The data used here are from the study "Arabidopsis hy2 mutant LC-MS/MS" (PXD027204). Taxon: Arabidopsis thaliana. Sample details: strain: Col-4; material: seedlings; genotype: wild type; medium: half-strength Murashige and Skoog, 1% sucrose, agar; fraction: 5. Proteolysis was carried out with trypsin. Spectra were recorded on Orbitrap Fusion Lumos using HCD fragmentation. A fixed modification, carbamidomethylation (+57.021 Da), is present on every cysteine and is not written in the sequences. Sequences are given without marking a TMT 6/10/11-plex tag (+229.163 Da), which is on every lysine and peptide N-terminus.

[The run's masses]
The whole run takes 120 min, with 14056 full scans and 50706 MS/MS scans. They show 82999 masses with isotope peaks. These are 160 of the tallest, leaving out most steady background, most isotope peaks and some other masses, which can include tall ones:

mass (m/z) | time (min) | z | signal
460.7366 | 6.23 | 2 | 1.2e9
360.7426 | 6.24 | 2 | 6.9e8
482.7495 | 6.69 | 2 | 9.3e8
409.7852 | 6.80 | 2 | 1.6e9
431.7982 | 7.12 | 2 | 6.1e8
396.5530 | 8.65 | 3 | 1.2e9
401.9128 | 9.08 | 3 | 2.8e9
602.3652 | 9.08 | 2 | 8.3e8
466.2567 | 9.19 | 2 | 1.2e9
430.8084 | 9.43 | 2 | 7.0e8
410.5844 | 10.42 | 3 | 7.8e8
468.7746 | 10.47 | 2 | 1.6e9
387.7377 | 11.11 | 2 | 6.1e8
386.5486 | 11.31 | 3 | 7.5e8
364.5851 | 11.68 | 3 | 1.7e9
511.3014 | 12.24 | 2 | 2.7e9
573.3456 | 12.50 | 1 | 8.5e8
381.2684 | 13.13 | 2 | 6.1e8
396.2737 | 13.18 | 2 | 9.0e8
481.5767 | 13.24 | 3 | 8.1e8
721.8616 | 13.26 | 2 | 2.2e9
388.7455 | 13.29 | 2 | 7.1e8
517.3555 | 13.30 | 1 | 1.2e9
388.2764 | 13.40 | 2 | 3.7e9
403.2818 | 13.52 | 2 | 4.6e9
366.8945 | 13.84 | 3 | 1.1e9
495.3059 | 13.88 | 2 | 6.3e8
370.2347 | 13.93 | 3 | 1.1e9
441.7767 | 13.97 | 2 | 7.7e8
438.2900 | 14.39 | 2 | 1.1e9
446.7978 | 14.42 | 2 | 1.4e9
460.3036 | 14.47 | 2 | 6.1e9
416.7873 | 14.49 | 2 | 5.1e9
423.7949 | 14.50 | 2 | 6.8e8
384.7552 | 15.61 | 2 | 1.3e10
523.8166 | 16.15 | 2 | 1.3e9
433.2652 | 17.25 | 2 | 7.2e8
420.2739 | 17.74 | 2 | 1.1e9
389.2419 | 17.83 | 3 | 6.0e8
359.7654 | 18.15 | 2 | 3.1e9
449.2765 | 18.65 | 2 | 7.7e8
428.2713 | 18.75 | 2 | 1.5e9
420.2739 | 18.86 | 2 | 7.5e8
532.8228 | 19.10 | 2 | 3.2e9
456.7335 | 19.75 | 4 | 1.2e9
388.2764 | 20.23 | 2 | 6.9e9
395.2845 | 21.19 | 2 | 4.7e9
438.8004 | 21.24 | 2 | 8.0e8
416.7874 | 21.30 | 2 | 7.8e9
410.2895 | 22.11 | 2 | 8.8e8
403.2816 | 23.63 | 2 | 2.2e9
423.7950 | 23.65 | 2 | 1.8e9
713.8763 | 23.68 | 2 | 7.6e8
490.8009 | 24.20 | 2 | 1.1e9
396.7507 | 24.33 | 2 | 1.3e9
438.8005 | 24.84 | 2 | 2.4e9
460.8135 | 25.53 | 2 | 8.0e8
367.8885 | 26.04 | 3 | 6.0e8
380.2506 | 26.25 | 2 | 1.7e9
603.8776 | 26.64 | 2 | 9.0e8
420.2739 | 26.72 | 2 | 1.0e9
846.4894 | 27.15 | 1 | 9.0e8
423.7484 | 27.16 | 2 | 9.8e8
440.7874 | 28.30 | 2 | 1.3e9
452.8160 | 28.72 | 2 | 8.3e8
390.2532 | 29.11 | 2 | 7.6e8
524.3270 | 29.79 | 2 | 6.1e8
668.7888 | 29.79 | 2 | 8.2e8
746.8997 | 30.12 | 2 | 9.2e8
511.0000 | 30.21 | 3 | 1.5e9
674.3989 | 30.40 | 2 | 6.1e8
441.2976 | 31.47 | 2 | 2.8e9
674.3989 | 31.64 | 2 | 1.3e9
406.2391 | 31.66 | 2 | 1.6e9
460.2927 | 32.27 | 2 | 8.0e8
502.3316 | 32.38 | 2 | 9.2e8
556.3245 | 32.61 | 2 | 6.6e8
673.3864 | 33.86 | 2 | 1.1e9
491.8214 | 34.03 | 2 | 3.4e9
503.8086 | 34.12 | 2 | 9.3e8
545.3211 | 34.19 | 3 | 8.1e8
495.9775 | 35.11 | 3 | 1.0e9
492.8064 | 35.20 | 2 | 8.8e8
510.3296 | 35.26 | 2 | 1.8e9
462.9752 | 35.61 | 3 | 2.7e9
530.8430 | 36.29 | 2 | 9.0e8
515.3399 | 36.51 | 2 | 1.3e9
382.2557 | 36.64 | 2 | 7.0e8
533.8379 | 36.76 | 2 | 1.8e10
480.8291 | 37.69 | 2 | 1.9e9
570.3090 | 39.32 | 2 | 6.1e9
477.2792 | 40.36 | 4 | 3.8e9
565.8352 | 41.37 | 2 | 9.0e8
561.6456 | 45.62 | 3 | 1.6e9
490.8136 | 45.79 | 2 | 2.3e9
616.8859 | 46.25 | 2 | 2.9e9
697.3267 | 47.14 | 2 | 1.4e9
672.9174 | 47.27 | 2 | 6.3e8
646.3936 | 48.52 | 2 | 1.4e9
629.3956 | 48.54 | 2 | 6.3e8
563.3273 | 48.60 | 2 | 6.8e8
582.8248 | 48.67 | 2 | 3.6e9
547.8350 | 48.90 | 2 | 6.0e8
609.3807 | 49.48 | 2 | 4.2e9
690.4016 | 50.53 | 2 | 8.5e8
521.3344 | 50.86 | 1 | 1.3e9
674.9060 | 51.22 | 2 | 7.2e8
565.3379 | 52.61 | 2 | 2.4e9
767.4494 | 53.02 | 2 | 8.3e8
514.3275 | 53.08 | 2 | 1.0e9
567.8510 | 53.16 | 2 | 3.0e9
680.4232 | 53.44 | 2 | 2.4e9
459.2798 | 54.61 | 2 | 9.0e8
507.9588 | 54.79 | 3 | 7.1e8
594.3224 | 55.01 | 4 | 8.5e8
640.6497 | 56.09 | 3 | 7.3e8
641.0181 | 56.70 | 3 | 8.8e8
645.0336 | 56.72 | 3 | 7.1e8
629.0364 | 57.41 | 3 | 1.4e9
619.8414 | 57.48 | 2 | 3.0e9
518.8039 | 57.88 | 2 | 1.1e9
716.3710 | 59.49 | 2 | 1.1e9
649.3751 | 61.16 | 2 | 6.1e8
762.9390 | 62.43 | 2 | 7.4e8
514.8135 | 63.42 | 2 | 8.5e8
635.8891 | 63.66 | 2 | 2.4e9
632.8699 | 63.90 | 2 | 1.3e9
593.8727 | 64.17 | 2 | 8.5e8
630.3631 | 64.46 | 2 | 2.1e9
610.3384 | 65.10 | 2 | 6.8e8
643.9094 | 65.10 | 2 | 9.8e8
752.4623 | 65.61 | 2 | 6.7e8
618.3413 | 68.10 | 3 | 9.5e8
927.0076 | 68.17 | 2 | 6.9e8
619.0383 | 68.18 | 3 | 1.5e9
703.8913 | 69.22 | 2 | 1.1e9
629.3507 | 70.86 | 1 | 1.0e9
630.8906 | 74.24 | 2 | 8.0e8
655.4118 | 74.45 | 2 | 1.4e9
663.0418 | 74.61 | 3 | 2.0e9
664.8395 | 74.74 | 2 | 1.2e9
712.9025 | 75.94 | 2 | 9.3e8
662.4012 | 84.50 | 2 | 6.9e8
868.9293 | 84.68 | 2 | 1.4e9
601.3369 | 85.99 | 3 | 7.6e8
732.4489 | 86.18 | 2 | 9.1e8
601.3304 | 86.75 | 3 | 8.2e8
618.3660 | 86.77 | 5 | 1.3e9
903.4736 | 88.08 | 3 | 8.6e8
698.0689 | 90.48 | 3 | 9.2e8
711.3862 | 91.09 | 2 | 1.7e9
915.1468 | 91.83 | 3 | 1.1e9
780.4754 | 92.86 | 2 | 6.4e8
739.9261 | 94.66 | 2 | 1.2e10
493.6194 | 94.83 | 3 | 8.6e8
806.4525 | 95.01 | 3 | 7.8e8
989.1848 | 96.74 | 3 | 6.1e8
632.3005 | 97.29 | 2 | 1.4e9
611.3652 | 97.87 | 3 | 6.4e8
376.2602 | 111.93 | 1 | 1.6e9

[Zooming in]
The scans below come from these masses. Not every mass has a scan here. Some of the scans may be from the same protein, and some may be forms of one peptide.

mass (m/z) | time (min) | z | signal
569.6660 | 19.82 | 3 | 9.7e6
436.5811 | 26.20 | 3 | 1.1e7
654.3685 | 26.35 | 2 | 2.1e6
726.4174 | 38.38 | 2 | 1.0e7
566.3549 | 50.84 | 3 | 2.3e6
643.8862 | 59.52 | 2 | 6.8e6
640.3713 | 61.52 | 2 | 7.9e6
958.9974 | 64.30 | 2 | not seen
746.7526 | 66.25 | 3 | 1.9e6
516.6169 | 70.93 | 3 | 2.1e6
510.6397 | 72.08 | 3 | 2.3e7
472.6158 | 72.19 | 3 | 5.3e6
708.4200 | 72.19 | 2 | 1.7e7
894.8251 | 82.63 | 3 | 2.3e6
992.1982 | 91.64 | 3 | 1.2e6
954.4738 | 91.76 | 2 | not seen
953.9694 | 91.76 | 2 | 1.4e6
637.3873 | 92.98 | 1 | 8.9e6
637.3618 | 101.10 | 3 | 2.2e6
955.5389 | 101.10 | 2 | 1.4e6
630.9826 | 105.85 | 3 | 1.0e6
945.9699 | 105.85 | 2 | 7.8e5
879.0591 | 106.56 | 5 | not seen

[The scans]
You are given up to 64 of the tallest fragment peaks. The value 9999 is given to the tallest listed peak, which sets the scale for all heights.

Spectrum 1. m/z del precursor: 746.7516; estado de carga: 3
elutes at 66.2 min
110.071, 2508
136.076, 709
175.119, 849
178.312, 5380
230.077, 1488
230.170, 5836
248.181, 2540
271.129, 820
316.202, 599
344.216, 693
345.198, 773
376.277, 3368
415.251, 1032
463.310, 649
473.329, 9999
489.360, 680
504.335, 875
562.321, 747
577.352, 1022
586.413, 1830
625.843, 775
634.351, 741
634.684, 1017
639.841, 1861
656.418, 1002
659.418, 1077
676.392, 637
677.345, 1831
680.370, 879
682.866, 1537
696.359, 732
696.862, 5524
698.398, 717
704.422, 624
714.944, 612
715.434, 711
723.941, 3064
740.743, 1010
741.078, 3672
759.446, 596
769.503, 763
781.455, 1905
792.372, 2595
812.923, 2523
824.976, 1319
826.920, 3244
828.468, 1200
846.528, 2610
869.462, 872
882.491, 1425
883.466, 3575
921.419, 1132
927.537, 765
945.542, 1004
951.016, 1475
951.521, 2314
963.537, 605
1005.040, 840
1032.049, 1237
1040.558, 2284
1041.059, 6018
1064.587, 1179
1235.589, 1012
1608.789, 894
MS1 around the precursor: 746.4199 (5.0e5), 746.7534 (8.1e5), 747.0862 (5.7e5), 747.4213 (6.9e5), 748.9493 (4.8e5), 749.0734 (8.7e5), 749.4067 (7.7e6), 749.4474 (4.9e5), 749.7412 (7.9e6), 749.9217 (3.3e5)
Call: NAFDDEKNPYLPK (prob. 99%)
Peak assignments:
- immonium Y, 136.076
- cleaved tag, 230.170
- b1, 344.216
- y1, 376.277
- b2, 415.251
- y2, 473.329
- b3, 562.321
- y3, 586.413
- b7^2+, 639.841
- y7^2+, 659.418
- b4, 677.345
- b8^2+, 696.862
- y8-NH3^2+, 715.434
- y8^2+, 723.941
- prec-H2O^3+, 740.743
- prec-NH3^3+, 741.078
- y9^2+, 781.455
- b5, 792.372
- b10^2+, 826.920
- y5, 846.528
- b11^2+, 883.466
- b6, 921.419

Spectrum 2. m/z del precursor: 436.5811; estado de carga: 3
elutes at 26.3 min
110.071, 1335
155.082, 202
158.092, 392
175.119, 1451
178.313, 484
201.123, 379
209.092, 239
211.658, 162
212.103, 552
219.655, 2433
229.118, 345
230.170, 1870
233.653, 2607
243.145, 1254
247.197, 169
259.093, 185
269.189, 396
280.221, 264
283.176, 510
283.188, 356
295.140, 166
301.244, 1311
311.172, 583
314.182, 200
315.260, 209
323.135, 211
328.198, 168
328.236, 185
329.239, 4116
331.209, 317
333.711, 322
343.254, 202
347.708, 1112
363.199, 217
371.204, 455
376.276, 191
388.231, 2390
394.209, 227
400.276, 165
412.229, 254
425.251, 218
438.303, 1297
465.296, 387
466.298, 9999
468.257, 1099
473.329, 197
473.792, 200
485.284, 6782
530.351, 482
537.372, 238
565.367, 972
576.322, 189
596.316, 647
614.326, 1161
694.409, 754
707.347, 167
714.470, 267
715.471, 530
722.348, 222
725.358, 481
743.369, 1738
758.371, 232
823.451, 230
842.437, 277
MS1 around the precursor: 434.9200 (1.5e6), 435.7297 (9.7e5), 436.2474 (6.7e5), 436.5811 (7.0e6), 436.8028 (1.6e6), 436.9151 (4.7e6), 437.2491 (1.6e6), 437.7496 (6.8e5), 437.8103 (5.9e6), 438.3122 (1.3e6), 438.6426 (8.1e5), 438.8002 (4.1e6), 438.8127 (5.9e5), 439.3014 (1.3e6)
Call: VHVEEPGGVR (prob. 99%)
Peak assignments:
- immonium H, 110.071
- int. PG, 155.082
- y1-NH3, 158.092
- y1, 175.119
- int. VE-CO, 201.123
- int. PGG, 212.103
- int. VE, 229.118
- cleaved tag, 230.170
- b2^2+, 233.653
- y5^2+, 243.145
- int. EE, 259.093
- b3^2+, 283.188
- a1, 301.244
- int. PGGV, 311.172
- y3-NH3, 314.182
- b1, 329.239
- y3, 331.209
- b4^2+, 347.708
- y4-NH3, 371.204
- y4, 388.231
- b5^2+, 412.229
- a2, 438.303
- b2, 466.298
- y5-NH3, 468.257
- y5, 485.284
- a3, 537.372
- b3, 565.367
- y6-H2O, 596.316
- y6, 614.326
- b4, 694.409
- y7-H2O, 725.358
- y7, 743.369
- b5, 823.451
- y8, 842.437

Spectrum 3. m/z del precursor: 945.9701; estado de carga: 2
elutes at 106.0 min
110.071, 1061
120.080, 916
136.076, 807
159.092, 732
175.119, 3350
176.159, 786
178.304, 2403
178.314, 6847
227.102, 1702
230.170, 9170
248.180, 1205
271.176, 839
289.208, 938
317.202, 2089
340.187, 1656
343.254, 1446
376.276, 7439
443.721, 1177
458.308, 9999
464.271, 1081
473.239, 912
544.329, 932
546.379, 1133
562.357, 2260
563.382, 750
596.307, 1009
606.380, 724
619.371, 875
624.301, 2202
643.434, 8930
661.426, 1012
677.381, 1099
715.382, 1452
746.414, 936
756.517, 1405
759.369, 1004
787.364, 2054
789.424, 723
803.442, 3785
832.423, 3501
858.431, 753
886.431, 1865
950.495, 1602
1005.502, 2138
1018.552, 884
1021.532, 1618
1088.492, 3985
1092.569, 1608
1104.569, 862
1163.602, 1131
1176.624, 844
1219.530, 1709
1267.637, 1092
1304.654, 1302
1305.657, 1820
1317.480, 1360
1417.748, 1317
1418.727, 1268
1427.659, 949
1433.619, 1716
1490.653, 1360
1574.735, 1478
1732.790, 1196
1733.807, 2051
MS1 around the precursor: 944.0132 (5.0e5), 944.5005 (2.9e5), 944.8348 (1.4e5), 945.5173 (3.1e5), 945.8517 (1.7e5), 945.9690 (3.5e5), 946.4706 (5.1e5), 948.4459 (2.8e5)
Call: SFCYVSDMVDGLIR (prob. 99%)
Peak assignments:
- immonium F, 120.080
- immonium Y, 136.076
- y1, 175.119
- cleaved tag, 230.170
- y2-NH3, 271.176
- a1, 289.208
- b1, 317.202
- y4, 458.308
- b2, 464.271
- a3, 596.307
- b3, 624.301
- a4, 759.369
- b4, 787.364
- y7, 803.442
- b5, 886.431
- y9, 1005.502
- b7, 1088.492
- y10, 1104.569
- b8, 1219.530
- y11, 1267.637
- y12, 1427.659
- b10, 1433.619
- b11, 1490.653
- y13, 1574.735

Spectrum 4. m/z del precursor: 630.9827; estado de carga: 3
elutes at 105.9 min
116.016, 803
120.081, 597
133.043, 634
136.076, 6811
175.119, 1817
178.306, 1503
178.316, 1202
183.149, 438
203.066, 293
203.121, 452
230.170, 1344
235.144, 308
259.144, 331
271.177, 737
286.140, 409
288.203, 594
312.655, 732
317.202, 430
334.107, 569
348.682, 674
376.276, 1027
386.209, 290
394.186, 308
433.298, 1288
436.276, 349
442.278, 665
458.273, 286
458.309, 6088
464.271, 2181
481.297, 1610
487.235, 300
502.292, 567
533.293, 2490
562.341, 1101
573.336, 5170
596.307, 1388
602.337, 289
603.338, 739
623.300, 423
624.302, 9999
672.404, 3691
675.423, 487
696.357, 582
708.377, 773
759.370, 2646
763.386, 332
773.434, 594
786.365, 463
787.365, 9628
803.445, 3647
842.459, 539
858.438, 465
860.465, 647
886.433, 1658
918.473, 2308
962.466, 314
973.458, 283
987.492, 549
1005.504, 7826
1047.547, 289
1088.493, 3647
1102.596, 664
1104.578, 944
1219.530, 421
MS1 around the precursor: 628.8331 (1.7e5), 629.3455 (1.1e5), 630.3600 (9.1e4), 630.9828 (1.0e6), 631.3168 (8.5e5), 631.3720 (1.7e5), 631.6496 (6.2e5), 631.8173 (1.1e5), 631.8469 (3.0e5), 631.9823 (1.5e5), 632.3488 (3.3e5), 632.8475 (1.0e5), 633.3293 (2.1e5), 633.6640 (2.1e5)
The same neutral mass as scan 3, in a different charge state and at about the same time. Shared peaks include that scan's b5, b7, b8, y1, y4, y7, y9 and y10.
Call: SFCYVSDMVDGLIR (prob. 99%)
Peak assignments:
- immonium F, 120.081
- immonium C(cam), 133.043
- immonium Y, 136.076
- y1, 175.119
- int. SD, 203.066
- cleaved tag, 230.170
- y2-NH3, 271.177
- int. DGL, 286.140
- y2, 288.203
- b1, 317.202
- int. SDM, 334.107
- a2, 436.276
- y4, 458.309
- b2, 464.271
- y5, 573.336
- a3, 596.307
- b3, 624.302
- y6, 672.404
- a4, 759.370
- b4, 787.365
- y7, 803.445
- a5, 858.438
- b5, 886.433
- y8, 918.473
- b6, 973.458
- y9-H2O, 987.492
- y9, 1005.504
- b7, 1088.493
- y10, 1104.578
- b8, 1219.530

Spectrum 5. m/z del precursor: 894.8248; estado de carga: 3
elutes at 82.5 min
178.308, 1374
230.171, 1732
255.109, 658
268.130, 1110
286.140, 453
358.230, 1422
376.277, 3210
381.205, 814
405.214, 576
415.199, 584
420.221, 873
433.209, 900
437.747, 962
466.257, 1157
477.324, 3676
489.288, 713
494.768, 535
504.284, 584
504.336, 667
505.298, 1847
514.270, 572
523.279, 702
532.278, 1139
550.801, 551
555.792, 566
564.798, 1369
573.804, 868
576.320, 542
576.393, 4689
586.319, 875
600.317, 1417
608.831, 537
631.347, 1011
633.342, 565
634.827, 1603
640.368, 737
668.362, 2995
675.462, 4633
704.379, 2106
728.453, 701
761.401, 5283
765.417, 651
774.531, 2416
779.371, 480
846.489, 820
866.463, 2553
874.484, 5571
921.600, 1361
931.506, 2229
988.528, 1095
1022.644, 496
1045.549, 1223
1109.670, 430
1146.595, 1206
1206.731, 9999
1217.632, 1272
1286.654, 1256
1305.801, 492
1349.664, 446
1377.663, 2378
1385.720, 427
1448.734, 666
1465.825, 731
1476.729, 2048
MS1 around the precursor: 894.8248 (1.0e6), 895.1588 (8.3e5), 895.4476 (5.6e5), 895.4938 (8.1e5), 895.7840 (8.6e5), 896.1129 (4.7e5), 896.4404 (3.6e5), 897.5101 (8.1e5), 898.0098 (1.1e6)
Call: STASGAGIGGGTACVPSTFVVVTK (prob. 99%)
Peak assignments:
- cleaved tag, 230.171
- int. PST-H2O, 268.130
- int. PST, 286.140
- y1, 376.277
- int. PSTF, 433.209
- y2, 477.324
- b3, 489.288
- int. PSTFV, 532.278
- b4, 576.320
- y3, 576.393
- int. PSTFVV, 631.347
- b5, 633.342
- y4, 675.462
- b6, 704.379
- b7, 761.401
- y5, 774.531
- a8, 846.489
- b8, 874.484
- y6, 921.600
- b9, 931.506
- b10, 988.528
- y7, 1022.644
- b11, 1045.549
- y8, 1109.670
- b12, 1146.595
- y9, 1206.731
- b13, 1217.632
- y10, 1305.801
- a14, 1349.664
- b14, 1377.663
- a15, 1448.734
- y11, 1465.825
- b15, 1476.729

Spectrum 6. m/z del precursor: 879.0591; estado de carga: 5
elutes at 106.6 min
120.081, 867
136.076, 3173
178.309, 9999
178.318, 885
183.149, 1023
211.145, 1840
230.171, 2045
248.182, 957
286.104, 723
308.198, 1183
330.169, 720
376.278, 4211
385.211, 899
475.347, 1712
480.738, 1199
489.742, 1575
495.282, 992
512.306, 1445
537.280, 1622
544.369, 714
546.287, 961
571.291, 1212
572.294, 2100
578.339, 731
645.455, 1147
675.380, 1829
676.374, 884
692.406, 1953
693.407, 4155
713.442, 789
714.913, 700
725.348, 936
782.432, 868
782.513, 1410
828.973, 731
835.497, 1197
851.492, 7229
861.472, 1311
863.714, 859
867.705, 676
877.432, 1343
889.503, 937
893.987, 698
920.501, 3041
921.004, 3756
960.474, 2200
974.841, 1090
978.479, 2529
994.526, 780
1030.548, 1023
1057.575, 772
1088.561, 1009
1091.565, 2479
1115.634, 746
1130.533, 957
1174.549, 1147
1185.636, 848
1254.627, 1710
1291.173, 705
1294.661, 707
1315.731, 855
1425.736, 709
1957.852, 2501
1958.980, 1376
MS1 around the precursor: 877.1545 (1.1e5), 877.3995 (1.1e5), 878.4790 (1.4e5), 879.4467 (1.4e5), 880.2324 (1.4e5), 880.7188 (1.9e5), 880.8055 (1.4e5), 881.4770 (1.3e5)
Call: NPAYSDTLYVAPLIGPDTVSTM[+15.9949]PDQALEAFADHGIVK (prob. 90%)
Peak assignments:
- immonium F, 120.081
- immonium Y, 136.076
- cleaved tag, 230.171
- int. DTL, 330.169
- y1, 376.278
- int. ALEA, 385.211
- y2, 475.347
- b3-NH3, 495.282
- b3, 512.306
- y4, 645.455
- y11^2+, 714.913
- y5, 782.513
- b6, 877.432
- y15^2+, 920.501
- y15^2+ isotope, 921.004
- b7-H2O, 960.474
- b7, 978.479
- b8, 1091.565
- b9, 1254.627
- y10, 1315.731
- b35^2+, 1958.980

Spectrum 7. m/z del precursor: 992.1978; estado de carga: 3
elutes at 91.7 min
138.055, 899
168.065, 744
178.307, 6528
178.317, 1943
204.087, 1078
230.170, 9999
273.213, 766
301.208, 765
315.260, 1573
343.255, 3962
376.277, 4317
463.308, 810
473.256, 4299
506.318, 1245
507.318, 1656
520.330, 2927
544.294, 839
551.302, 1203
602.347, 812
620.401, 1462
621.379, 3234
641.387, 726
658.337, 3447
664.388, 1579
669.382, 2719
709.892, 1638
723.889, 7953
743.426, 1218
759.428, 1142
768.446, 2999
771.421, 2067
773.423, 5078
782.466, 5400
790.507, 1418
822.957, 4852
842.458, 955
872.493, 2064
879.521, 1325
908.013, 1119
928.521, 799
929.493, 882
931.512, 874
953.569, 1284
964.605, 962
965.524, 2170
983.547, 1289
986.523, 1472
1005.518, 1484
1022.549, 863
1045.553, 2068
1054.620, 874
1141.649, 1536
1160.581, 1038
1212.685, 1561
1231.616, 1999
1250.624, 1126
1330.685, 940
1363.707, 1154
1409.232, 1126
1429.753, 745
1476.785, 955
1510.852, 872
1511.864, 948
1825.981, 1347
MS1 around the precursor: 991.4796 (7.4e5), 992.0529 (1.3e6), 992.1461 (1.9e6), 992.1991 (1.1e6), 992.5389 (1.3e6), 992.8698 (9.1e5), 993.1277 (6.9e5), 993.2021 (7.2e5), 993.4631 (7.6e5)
Call: LMENEKNEVVVADNYFTGSK (prob. 99%)
Peak assignments:
- cleaved tag, 230.170
- a1, 315.260
- b1, 343.255
- y1, 376.277
- y2, 463.308
- y3, 520.330
- b6^2+, 602.347
- y4, 621.379
- b8^2+, 723.889
- y5, 768.446
- b9^2+, 773.423
- b10^2+, 822.957
- b11^2+, 872.493
- b12^2+, 908.013
- y6, 931.512
- b13^2+, 965.524
- prec-NH3^3+, 986.523
- b14^2+, 1022.549
- y7, 1045.553
- y8, 1160.581
- y9, 1231.616
- y10, 1330.685
- y11, 1429.753
Looks chimeric with: AGDANIASTYGLLMK [z=2] - b3 473.256, y2 507.318, b4 544.294, y3 620.401, b5 658.337, b6 771.421, y5 790.507, b7 842.458, b8 929.493, y6 953.569, y7 1054.620, y8 1141.649, y9 1212.685, b11 1250.624, b12 1363.707, b13 1476.785, y12 1510.852

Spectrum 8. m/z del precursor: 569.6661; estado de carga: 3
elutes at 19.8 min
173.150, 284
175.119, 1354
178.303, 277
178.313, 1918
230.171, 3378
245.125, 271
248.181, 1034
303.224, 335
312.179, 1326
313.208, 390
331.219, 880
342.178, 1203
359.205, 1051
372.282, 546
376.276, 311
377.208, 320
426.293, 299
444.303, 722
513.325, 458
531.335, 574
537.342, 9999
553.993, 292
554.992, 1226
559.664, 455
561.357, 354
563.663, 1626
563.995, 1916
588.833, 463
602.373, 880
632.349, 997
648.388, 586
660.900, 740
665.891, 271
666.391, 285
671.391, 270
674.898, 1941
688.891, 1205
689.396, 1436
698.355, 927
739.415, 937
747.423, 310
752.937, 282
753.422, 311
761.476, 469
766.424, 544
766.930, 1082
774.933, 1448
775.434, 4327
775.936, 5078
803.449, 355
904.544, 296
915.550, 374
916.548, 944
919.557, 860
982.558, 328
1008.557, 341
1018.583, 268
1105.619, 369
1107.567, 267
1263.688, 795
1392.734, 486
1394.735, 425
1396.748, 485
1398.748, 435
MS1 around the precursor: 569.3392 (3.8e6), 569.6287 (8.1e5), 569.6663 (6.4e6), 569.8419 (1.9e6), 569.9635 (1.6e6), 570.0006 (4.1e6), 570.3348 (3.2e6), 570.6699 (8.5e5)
Call: TISASNSTKPSR (prob. 99%)
Peak assignments:
- y1, 175.119
- cleaved tag, 230.171
- y2-NH3, 245.125
- a1, 303.224
- b1, 331.219
- y3-NH3, 342.178
- y3, 359.205
- b2-H2O, 426.293
- b2, 444.303
- b3-H2O, 513.325
- b3, 531.335
- prec-H2O^3+, 563.663
- prec-NH3^3+, 563.995
- y9^2+, 588.833
- b4, 602.373
- y10^2+, 632.349
- b9-H2O^2+, 665.891
- b9-NH3^2+, 666.391
- b5-H2O, 671.391
- b9^2+, 674.898
- y11^2+, 688.891
- y11^2+ isotope, 689.396
- b6, 803.449
- y6, 904.544
- y7, 1018.583
- y8, 1105.619
- y10, 1263.688

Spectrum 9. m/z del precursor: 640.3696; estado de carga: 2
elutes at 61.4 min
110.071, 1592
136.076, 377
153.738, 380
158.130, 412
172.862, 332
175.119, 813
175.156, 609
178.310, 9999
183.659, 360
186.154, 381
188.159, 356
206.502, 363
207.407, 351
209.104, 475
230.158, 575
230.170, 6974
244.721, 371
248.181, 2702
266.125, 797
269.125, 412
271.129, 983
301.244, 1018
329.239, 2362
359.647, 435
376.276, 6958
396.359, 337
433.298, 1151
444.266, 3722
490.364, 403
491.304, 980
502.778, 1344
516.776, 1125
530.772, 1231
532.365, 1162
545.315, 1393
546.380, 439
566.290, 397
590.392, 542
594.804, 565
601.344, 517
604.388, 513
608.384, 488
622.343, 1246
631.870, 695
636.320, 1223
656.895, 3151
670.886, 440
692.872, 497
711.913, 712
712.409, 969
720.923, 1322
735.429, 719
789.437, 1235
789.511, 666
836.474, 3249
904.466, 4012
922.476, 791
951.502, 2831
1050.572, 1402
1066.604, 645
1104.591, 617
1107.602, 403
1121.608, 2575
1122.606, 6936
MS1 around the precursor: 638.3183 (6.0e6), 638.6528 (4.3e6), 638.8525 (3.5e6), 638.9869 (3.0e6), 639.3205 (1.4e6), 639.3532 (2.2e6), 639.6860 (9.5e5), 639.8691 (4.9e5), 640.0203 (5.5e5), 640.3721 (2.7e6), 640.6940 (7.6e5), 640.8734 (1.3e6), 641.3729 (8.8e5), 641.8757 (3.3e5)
Call: VDTLMDK (prob. 99%)
Peak assignments:
- cleaved tag, 230.170
- a1, 301.244
- b1, 329.239
- y1, 376.276
- b2, 444.266
- y2, 491.304
- b3, 545.315
- y3, 622.343
- y4, 735.429
- b5, 789.437
- y5, 836.474
- b6, 904.466
- y6, 951.502

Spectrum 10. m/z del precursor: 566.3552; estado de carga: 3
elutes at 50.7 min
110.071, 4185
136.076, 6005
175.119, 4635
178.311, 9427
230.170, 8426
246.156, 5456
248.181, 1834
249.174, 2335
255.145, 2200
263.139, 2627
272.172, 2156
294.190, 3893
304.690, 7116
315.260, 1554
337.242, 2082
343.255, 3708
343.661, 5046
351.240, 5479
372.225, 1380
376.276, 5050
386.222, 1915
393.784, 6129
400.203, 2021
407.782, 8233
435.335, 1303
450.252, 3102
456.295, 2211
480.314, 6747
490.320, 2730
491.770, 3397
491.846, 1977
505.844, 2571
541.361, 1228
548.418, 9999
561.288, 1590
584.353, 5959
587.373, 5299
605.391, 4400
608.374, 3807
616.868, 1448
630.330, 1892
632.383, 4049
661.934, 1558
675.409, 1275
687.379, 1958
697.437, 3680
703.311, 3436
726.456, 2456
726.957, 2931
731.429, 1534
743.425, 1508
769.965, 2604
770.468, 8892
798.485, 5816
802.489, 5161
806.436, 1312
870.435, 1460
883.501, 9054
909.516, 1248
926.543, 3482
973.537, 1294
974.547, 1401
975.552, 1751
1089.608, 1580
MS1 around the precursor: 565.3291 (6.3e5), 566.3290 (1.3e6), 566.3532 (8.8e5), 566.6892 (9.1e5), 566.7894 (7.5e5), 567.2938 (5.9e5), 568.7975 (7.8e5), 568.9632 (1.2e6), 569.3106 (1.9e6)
Call: NKIPVAQLEAR (prob. 99%)
Peak assignments:
- y1, 175.119
- cleaved tag, 230.170
- y2, 246.156
- b2^2+, 351.240
- b3^2+, 407.782
- b5^2+, 505.844
- b6^2+, 541.361
- b7^2+, 605.391
- b8^2+, 661.934
- y6, 687.379
- b9^2+, 726.456
- b9^2+ isotope, 726.957
- y8, 883.501
Looks chimeric with: VTTTIGYGSPNK [z=3] - y1 376.276, y2 490.320, y3 587.373, b4 632.383, y5 731.429, b6 802.489

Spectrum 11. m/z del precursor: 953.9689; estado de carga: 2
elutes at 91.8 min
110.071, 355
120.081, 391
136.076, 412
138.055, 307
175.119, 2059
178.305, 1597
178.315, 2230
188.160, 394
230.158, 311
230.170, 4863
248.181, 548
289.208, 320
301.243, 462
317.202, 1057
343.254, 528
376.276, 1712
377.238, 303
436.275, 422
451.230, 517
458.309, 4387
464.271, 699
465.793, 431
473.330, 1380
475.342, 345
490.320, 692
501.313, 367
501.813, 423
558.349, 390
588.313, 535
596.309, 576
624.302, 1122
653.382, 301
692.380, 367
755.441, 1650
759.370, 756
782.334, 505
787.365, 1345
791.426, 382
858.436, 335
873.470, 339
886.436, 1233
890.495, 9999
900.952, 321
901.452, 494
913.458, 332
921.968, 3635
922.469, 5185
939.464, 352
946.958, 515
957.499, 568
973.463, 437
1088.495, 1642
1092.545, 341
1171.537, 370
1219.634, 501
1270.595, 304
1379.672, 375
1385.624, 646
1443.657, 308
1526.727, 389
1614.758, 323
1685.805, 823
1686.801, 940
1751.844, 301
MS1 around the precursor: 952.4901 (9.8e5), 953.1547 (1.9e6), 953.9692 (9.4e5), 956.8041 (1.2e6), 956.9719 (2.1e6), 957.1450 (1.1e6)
Compared with scan 4, the neutral mass is about 16.00 Da heavier. Shared peaks include that scan's b2, b3, b4, b5, b6, b7, y1 and y4.
Call: SFCYVSDM[+15.9949]VDGLIR (prob. 99%)
Peak assignments:
- immonium F, 120.081
- immonium Y, 136.076
- y1, 175.119
- cleaved tag, 230.170
- a1, 289.208
- b1, 317.202
- a2, 436.275
- y4, 458.309
- b2, 464.271
- a3, 596.309
- b3, 624.302
- y7-CH4SO, 755.441
- a4, 759.370
- b4, 787.365
- a5, 858.436
- b5, 886.436
- prec-CH4SO^2+, 921.968
- prec-CH4SO^2+ isotope, 922.469
- y9-CH4SO, 957.499
- b6, 973.463
- b7, 1088.495
- b8-CH4SO, 1171.537
- y11-CH4SO, 1219.634
- b9-CH4SO, 1270.595
- y12-CH4SO, 1379.672
- b10-CH4SO, 1385.624
- y12, 1443.657
- y13-CH4SO, 1526.727

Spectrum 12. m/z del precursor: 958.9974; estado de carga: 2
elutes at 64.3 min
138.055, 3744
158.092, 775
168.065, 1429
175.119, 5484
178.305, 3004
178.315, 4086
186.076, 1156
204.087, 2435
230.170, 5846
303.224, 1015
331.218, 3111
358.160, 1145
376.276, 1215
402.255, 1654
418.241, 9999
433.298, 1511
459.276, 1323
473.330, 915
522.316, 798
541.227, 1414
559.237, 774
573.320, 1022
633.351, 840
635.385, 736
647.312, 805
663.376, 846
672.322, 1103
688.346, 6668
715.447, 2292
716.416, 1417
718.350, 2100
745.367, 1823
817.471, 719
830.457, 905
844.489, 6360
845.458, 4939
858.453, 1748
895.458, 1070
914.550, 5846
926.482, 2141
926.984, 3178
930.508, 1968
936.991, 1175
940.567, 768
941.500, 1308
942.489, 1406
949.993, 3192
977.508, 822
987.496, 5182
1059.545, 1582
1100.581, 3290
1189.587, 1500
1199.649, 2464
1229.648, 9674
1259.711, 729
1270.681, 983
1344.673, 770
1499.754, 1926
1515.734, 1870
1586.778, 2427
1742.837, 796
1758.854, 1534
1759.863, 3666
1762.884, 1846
Call: TAGNDGLELVANDSGVR (prob. 99%)
Peak assignments:
- y1-NH3, 158.092
- y1, 175.119
- cleaved tag, 230.170
- a1, 303.224
- b1, 331.218
- b2, 402.255
- y4, 418.241
- b3, 459.276
- b4, 573.320
- y6, 647.312
- b5, 688.346
- y7, 718.350
- b6, 745.367
- a7, 830.457
- b7, 858.453
- y9, 930.508
- prec-H2O^2+, 949.993
- b8, 987.496
- y10, 1059.545
- b9, 1100.581
- b10, 1199.649
- y12, 1229.648
- b11, 1270.681
- y13, 1344.673
- b13, 1499.754
- y15, 1515.734
- b14, 1586.778

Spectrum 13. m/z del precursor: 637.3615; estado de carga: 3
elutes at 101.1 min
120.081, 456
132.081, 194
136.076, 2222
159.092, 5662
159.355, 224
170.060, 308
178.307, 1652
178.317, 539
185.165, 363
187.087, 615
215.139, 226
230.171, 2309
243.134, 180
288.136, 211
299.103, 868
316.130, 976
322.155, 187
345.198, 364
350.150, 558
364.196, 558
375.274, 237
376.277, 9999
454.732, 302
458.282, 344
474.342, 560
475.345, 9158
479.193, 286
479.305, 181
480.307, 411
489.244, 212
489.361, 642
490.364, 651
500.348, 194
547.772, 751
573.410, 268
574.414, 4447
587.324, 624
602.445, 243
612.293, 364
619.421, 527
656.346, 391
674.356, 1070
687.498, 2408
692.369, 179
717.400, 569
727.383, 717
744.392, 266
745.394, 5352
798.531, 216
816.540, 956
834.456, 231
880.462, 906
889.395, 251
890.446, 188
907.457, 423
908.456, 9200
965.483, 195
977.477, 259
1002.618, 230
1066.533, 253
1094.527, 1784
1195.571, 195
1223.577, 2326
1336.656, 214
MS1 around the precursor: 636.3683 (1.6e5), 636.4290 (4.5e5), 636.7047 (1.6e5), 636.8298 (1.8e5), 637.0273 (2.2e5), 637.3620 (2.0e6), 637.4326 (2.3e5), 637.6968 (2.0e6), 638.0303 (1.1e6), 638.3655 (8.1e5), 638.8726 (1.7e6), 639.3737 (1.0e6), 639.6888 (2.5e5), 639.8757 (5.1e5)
Call: DIESAYWELVVK (prob. 99%)
Peak assignments:
- immonium Y, 136.076
- immonium W, 159.092
- int. IE-CO, 215.139
- cleaved tag, 230.171
- int. IE, 243.134
- int. WE-CO, 288.136
- int. WE, 316.130
- int. YW-CO, 322.155
- b1, 345.198
- int. YW, 350.150
- y1, 376.277
- b2, 458.282
- y2, 475.345
- int. YWE, 479.193
- y3, 574.414
- b3, 587.324
- b4-H2O, 656.346
- b4, 674.356
- y4, 687.498
- a5, 717.400
- b5-H2O, 727.383
- b5, 745.394
- y5-H2O, 798.531
- y5, 816.540
- a6, 880.462
- b6-H2O, 890.446
- b6, 908.456
- y6, 1002.618
- b8, 1223.577
- b9, 1336.656

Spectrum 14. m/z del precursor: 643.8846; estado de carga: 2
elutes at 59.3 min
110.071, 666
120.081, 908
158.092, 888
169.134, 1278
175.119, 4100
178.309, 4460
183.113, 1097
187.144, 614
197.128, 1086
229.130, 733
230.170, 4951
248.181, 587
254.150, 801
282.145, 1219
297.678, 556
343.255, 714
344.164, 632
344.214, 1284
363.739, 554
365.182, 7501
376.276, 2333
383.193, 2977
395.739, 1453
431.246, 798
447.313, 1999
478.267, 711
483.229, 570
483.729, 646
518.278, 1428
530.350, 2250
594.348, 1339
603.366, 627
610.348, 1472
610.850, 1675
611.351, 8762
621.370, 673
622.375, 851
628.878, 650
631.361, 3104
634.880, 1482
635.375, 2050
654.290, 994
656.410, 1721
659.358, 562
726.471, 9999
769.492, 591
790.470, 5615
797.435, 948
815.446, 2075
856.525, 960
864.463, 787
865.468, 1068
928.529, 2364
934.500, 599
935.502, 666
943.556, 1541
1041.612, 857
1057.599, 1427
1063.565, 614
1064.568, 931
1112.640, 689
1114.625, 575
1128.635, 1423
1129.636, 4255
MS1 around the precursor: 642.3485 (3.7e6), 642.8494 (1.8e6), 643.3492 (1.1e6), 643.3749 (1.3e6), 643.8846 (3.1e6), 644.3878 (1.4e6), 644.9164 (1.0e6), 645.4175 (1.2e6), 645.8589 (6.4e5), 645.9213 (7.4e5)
Call: NSSLPSLIAR (prob. 99%)
Peak assignments:
- y1-NH3, 158.092
- y1, 175.119
- y2-NH3, 229.130
- cleaved tag, 230.170
- b1, 344.214
- b2, 431.246
- b3, 518.278
- a4, 603.366
- b4, 631.361
- prec-H2O^2+, 634.880
- prec-NH3^2+, 635.375
- y6, 656.410
- y7, 769.492
- b6-H2O, 797.435
- b6, 815.446
- y8, 856.525
- b7, 928.529
- y9, 943.556
- b8, 1041.612

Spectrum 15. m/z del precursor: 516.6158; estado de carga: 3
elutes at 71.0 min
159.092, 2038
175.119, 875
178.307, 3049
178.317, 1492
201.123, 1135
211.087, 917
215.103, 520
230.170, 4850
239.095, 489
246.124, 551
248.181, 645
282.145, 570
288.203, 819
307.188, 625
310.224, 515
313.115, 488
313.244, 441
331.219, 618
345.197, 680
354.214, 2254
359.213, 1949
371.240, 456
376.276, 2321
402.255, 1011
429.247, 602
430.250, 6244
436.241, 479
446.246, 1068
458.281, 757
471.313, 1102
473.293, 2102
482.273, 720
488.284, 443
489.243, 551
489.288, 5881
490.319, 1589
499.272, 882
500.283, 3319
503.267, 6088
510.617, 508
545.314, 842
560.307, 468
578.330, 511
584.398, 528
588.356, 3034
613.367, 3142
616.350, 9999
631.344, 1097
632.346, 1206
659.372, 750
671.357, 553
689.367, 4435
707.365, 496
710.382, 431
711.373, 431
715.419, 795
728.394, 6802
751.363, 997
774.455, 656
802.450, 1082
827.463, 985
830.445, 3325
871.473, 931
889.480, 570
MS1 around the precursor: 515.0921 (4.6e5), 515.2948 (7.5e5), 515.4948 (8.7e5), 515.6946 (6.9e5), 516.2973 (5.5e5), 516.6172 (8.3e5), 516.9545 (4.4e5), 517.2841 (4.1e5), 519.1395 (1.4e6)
Call: no peptide assigned

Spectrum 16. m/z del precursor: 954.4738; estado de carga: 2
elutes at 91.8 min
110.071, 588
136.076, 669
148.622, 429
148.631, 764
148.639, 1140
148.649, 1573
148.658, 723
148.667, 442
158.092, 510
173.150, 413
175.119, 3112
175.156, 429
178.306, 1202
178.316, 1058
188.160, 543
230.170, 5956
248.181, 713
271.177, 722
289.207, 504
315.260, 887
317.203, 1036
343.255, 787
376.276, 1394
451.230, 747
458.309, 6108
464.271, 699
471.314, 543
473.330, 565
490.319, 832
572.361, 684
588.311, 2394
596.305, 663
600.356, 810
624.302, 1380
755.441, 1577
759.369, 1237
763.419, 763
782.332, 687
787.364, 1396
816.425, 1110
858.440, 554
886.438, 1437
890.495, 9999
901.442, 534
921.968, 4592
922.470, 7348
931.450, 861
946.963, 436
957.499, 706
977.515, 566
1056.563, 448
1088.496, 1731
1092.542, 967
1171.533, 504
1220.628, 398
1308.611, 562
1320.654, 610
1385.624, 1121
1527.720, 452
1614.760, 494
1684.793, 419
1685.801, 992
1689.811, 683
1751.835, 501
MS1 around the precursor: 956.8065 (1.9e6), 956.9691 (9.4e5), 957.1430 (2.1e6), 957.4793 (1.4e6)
Call: SFCYVSDM[+15.9949]VDGLIR at M+1 (prob. 99%)
Peak assignments:
- immonium Y, 136.076
- y1-NH3, 158.092
- y1, 175.119
- cleaved tag, 230.170
- y2-NH3, 271.177
- a1, 289.207
- b1, 317.203
- y4, 458.309
- b2, 464.271
- a3, 596.305
- b3, 624.302
- y7-CH4SO, 755.441
- a4, 759.369
- b4, 787.364
- a5, 858.440
- b5, 886.438
- prec-CH4SO^2+, 921.968
- prec-CH4SO^2+ isotope, 922.470
- y9-CH4SO, 957.499
- y10-CH4SO, 1056.563
- b7, 1088.496
- b8-CH4SO, 1171.533
- b10-CH4SO, 1385.624

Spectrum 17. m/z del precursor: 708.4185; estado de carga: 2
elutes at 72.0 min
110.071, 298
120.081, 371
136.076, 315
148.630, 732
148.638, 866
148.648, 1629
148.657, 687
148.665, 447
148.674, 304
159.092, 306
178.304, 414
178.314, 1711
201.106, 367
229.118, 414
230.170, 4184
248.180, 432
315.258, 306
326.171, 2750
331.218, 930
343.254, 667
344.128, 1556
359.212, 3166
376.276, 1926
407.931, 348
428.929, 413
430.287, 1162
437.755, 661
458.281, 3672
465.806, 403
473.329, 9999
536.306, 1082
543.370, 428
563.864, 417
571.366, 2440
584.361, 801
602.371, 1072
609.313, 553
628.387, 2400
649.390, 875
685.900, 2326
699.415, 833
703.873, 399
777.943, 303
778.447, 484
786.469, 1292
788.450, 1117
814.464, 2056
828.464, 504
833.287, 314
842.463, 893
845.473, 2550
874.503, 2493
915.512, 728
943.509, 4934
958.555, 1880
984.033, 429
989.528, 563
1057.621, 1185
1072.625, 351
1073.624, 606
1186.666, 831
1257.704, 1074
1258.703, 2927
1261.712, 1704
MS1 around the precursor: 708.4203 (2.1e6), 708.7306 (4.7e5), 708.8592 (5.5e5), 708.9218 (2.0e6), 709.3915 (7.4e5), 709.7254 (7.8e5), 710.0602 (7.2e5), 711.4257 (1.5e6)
Call: EVLGWEPK (prob. 99%)
Peak assignments:
- immonium W, 159.092
- cleaved tag, 230.170
- a1, 331.218
- b1, 359.212
- y1, 376.276
- a2, 430.287
- b2, 458.281
- y2, 473.329
- a3, 543.370
- b3, 571.366
- y3-H2O, 584.361
- y3, 602.371
- b4, 628.387
- prec-H2O^2+, 699.415
- a5, 786.469
- y4, 788.450
- b5, 814.464
- y5, 845.473
- a6, 915.512
- b6, 943.509
- y6, 958.555
- y7, 1057.621

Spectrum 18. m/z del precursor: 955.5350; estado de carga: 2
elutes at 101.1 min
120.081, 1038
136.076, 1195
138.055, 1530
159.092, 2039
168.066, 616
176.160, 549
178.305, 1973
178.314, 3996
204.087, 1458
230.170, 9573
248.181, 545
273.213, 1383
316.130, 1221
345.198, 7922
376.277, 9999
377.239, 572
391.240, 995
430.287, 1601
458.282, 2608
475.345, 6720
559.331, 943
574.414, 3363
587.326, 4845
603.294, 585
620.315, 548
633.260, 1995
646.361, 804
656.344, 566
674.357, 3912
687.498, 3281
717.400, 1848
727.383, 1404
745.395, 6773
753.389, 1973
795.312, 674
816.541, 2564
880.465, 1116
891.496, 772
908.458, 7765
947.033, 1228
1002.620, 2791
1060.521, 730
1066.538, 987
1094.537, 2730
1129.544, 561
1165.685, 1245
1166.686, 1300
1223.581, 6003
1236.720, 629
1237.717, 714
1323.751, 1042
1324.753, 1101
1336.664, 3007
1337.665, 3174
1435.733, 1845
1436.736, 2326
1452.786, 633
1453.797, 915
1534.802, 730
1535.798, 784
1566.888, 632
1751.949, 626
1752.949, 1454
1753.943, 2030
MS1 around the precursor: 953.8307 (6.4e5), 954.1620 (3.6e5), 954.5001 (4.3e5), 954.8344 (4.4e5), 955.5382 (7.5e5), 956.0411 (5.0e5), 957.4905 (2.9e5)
The same neutral mass as scan 13, at another charge and at about the same time. Shared peaks include scan 13's b8, b9, y1, y2, y3, y4, y5 and y6.
Call: DIESAYWELVVK (prob. 99%)
Peak assignments:
- immonium Y, 136.076
- immonium W, 159.092
- cleaved tag, 230.170
- int. WE, 316.130
- b1, 345.198
- y1, 376.277
- a2, 430.287
- b2, 458.282
- y2, 475.345
- a3, 559.331
- y3, 574.414
- b3, 587.326
- a4, 646.361
- b4-H2O, 656.344
- b4, 674.357
- y4, 687.498
- a5, 717.400
- b5-H2O, 727.383
- b5, 745.395
- y5, 816.541
- a6, 880.465
- b6, 908.458
- prec-NH3^2+, 947.033
- y6, 1002.620
- a7, 1066.538
- b7, 1094.537
- y7, 1165.685
- y7 isotope, 1166.686
- b8, 1223.581
- y8, 1236.720
- y8 isotope, 1237.717
- y9, 1323.751
- y9 isotope, 1324.753
- b9, 1336.664
- b9 isotope, 1337.665
- b10, 1435.733
- b10 isotope, 1436.736
- y10, 1452.786
- y10 isotope, 1453.797
- b11, 1534.802
- b11 isotope, 1535.798

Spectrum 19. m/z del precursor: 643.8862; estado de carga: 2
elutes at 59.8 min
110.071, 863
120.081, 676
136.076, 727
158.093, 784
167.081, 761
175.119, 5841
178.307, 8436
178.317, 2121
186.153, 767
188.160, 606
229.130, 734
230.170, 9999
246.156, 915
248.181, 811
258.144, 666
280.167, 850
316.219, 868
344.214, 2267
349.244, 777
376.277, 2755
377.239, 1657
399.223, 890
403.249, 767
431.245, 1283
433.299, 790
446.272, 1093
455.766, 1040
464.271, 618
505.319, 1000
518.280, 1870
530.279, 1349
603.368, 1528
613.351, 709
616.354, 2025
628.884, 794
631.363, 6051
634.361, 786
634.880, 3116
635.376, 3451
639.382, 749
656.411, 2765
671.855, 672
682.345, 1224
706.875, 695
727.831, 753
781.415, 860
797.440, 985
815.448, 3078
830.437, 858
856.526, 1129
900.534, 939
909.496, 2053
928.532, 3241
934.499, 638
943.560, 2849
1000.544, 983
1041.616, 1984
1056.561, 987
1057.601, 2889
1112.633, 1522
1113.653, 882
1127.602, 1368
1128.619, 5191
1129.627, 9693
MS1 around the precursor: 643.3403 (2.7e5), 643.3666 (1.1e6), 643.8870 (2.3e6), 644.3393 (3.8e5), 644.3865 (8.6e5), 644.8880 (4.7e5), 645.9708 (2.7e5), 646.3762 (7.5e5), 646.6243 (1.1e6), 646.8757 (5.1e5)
Same precursor as scan 14. The peaks in common include that scan's b4, b6, b7, b8, y1, y6, y8 and y9.
Call: NSSLPSLIAR (prob. 99%)
Peak assignments:
- y1-NH3, 158.093
- y1, 175.119
- y2-NH3, 229.130
- cleaved tag, 230.170
- y2, 246.156
- a1, 316.219
- b1, 344.214
- a2, 403.249
- b2, 431.245
- b3, 518.280
- a4, 603.368
- b4-H2O, 613.351
- b4, 631.363
- prec-H2O^2+, 634.880
- prec-NH3^2+, 635.376
- y6-NH3, 639.382
- y6, 656.411
- b6-H2O, 797.440
- b6, 815.448
- y8, 856.526
- a7, 900.534
- b7, 928.532
- y9, 943.560
- b8, 1041.616

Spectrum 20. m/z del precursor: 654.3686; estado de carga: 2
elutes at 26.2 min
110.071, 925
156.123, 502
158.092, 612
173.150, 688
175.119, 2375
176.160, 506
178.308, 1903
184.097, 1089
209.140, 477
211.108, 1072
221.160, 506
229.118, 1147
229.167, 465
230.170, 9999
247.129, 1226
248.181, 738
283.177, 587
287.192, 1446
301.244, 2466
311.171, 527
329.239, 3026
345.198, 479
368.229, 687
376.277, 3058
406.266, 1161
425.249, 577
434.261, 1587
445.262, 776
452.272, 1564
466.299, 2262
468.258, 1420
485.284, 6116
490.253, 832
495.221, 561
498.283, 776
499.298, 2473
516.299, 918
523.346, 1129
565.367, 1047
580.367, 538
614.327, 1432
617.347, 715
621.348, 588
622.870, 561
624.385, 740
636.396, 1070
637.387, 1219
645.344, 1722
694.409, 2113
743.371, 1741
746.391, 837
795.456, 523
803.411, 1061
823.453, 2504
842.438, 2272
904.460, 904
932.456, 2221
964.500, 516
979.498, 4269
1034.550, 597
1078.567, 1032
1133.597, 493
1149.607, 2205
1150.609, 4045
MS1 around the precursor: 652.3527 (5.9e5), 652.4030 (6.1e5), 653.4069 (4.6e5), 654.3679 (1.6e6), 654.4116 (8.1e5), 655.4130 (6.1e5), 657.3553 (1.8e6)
The same neutral mass as scan 2, in a different charge state and at about the same time. The peaks in common include that scan's b3, b4, b5, y1, y5, y6, y7 and y8.
Call: VHVEEPGGVR (prob. 99%)
Peak assignments:
- immonium H, 110.071
- y1-NH3, 158.092
- y1, 175.119
- cleaved tag, 230.170
- a1, 301.244
- int. PGGV, 311.171
- b1, 329.239
- b2, 466.299
- y5-NH3, 468.258
- y5, 485.284
- y9^2+, 490.253
- int. HVEE, 495.221
- b3, 565.367
- y6, 614.327
- b4, 694.409
- y7, 743.371
- a5, 795.456
- b5, 823.453
- y8, 842.438
- y9, 979.498
- b8, 1034.550

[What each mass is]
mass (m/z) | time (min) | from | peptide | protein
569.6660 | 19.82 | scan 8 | TISASNSTKPSR | PB1 domain-containing protein (A0A654EQW2)
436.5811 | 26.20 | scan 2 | VHVEEPGGVR | PB1 domain-containing protein (A0A654EQW2)
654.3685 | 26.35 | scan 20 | VHVEEPGGVR | PB1 domain-containing protein (A0A654EQW2)
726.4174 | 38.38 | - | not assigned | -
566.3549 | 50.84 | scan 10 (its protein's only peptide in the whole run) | NKIPVAQLEAR | Uncharacterized protein T24C20_80 (Q9STR8) (rests on one peptide)
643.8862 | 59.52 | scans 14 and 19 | NSSLPSLIAR | PB1 domain-containing protein (A0A654EQW2)
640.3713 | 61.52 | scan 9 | VDTLMDK | Transaldolase (A0A654G0W2)
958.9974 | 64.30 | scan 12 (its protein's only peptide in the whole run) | TAGNDGLELVANDSGVR | At5g02890 (Q9LYZ6) (rests on one peptide)
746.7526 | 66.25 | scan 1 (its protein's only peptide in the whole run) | NAFDDEKNPYLPK | ASN3 (rests on one peptide)
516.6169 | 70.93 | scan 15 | not assigned | -
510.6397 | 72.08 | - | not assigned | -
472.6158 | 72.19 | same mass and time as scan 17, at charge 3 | EVLGWEPK | UXS3 (or a close relative)
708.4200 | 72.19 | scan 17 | EVLGWEPK | UXS3 (or a close relative)
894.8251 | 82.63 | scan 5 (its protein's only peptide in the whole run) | STASGAGIGGGTACVPSTFVVVTK | hypothetical protein (A0A7G2ESJ9) (rests on one peptide)
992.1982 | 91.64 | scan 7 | LMENEKNEVVVADNYFTGSK | UXS3
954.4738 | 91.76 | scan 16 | SFCYVSDM[+15.9949]VDGLIR at M+1 | UXS3
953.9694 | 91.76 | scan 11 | SFCYVSDM[+15.9949]VDGLIR | UXS3
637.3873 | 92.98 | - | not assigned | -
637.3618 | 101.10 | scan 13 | DIESAYWELVVK | Transaldolase (A0A654G0W2)
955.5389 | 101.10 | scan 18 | DIESAYWELVVK | Transaldolase (A0A654G0W2)
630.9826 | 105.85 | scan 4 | SFCYVSDMVDGLIR | UXS3
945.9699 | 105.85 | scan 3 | SFCYVSDMVDGLIR | UXS3
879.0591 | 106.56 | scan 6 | NPAYSDTLYVAPLIGPDTVSTM[+15.9949]PDQALEAFADHGIVK | Transaldolase (A0A654G0W2)

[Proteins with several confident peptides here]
- Scans 2, 8, 14, 19 and 20: 3 peptides of PB1 domain-containing protein (AN1_LOCUS7164, A0A654EQW2). These scans cover residues 109-118, 162-173 and 308-317 of its 720 residues.
- Scans 3, 4, 7, 11, 16 and 17: 3 peptides of UDP-glucuronic acid decarboxylase 3 (UXS3, Q9FIE8). These scans cover residues 49-68, 240-253 and 312-319 of its 342 residues. 1 of the peptides could also come from a close relative.
- Scans 6, 9, 13 and 18: 3 peptides of Transaldolase (AN1_LOCUS22108, A0A654G0W2). These scans cover residues 141-152, 274-280 and 340-376 of its 438 residues.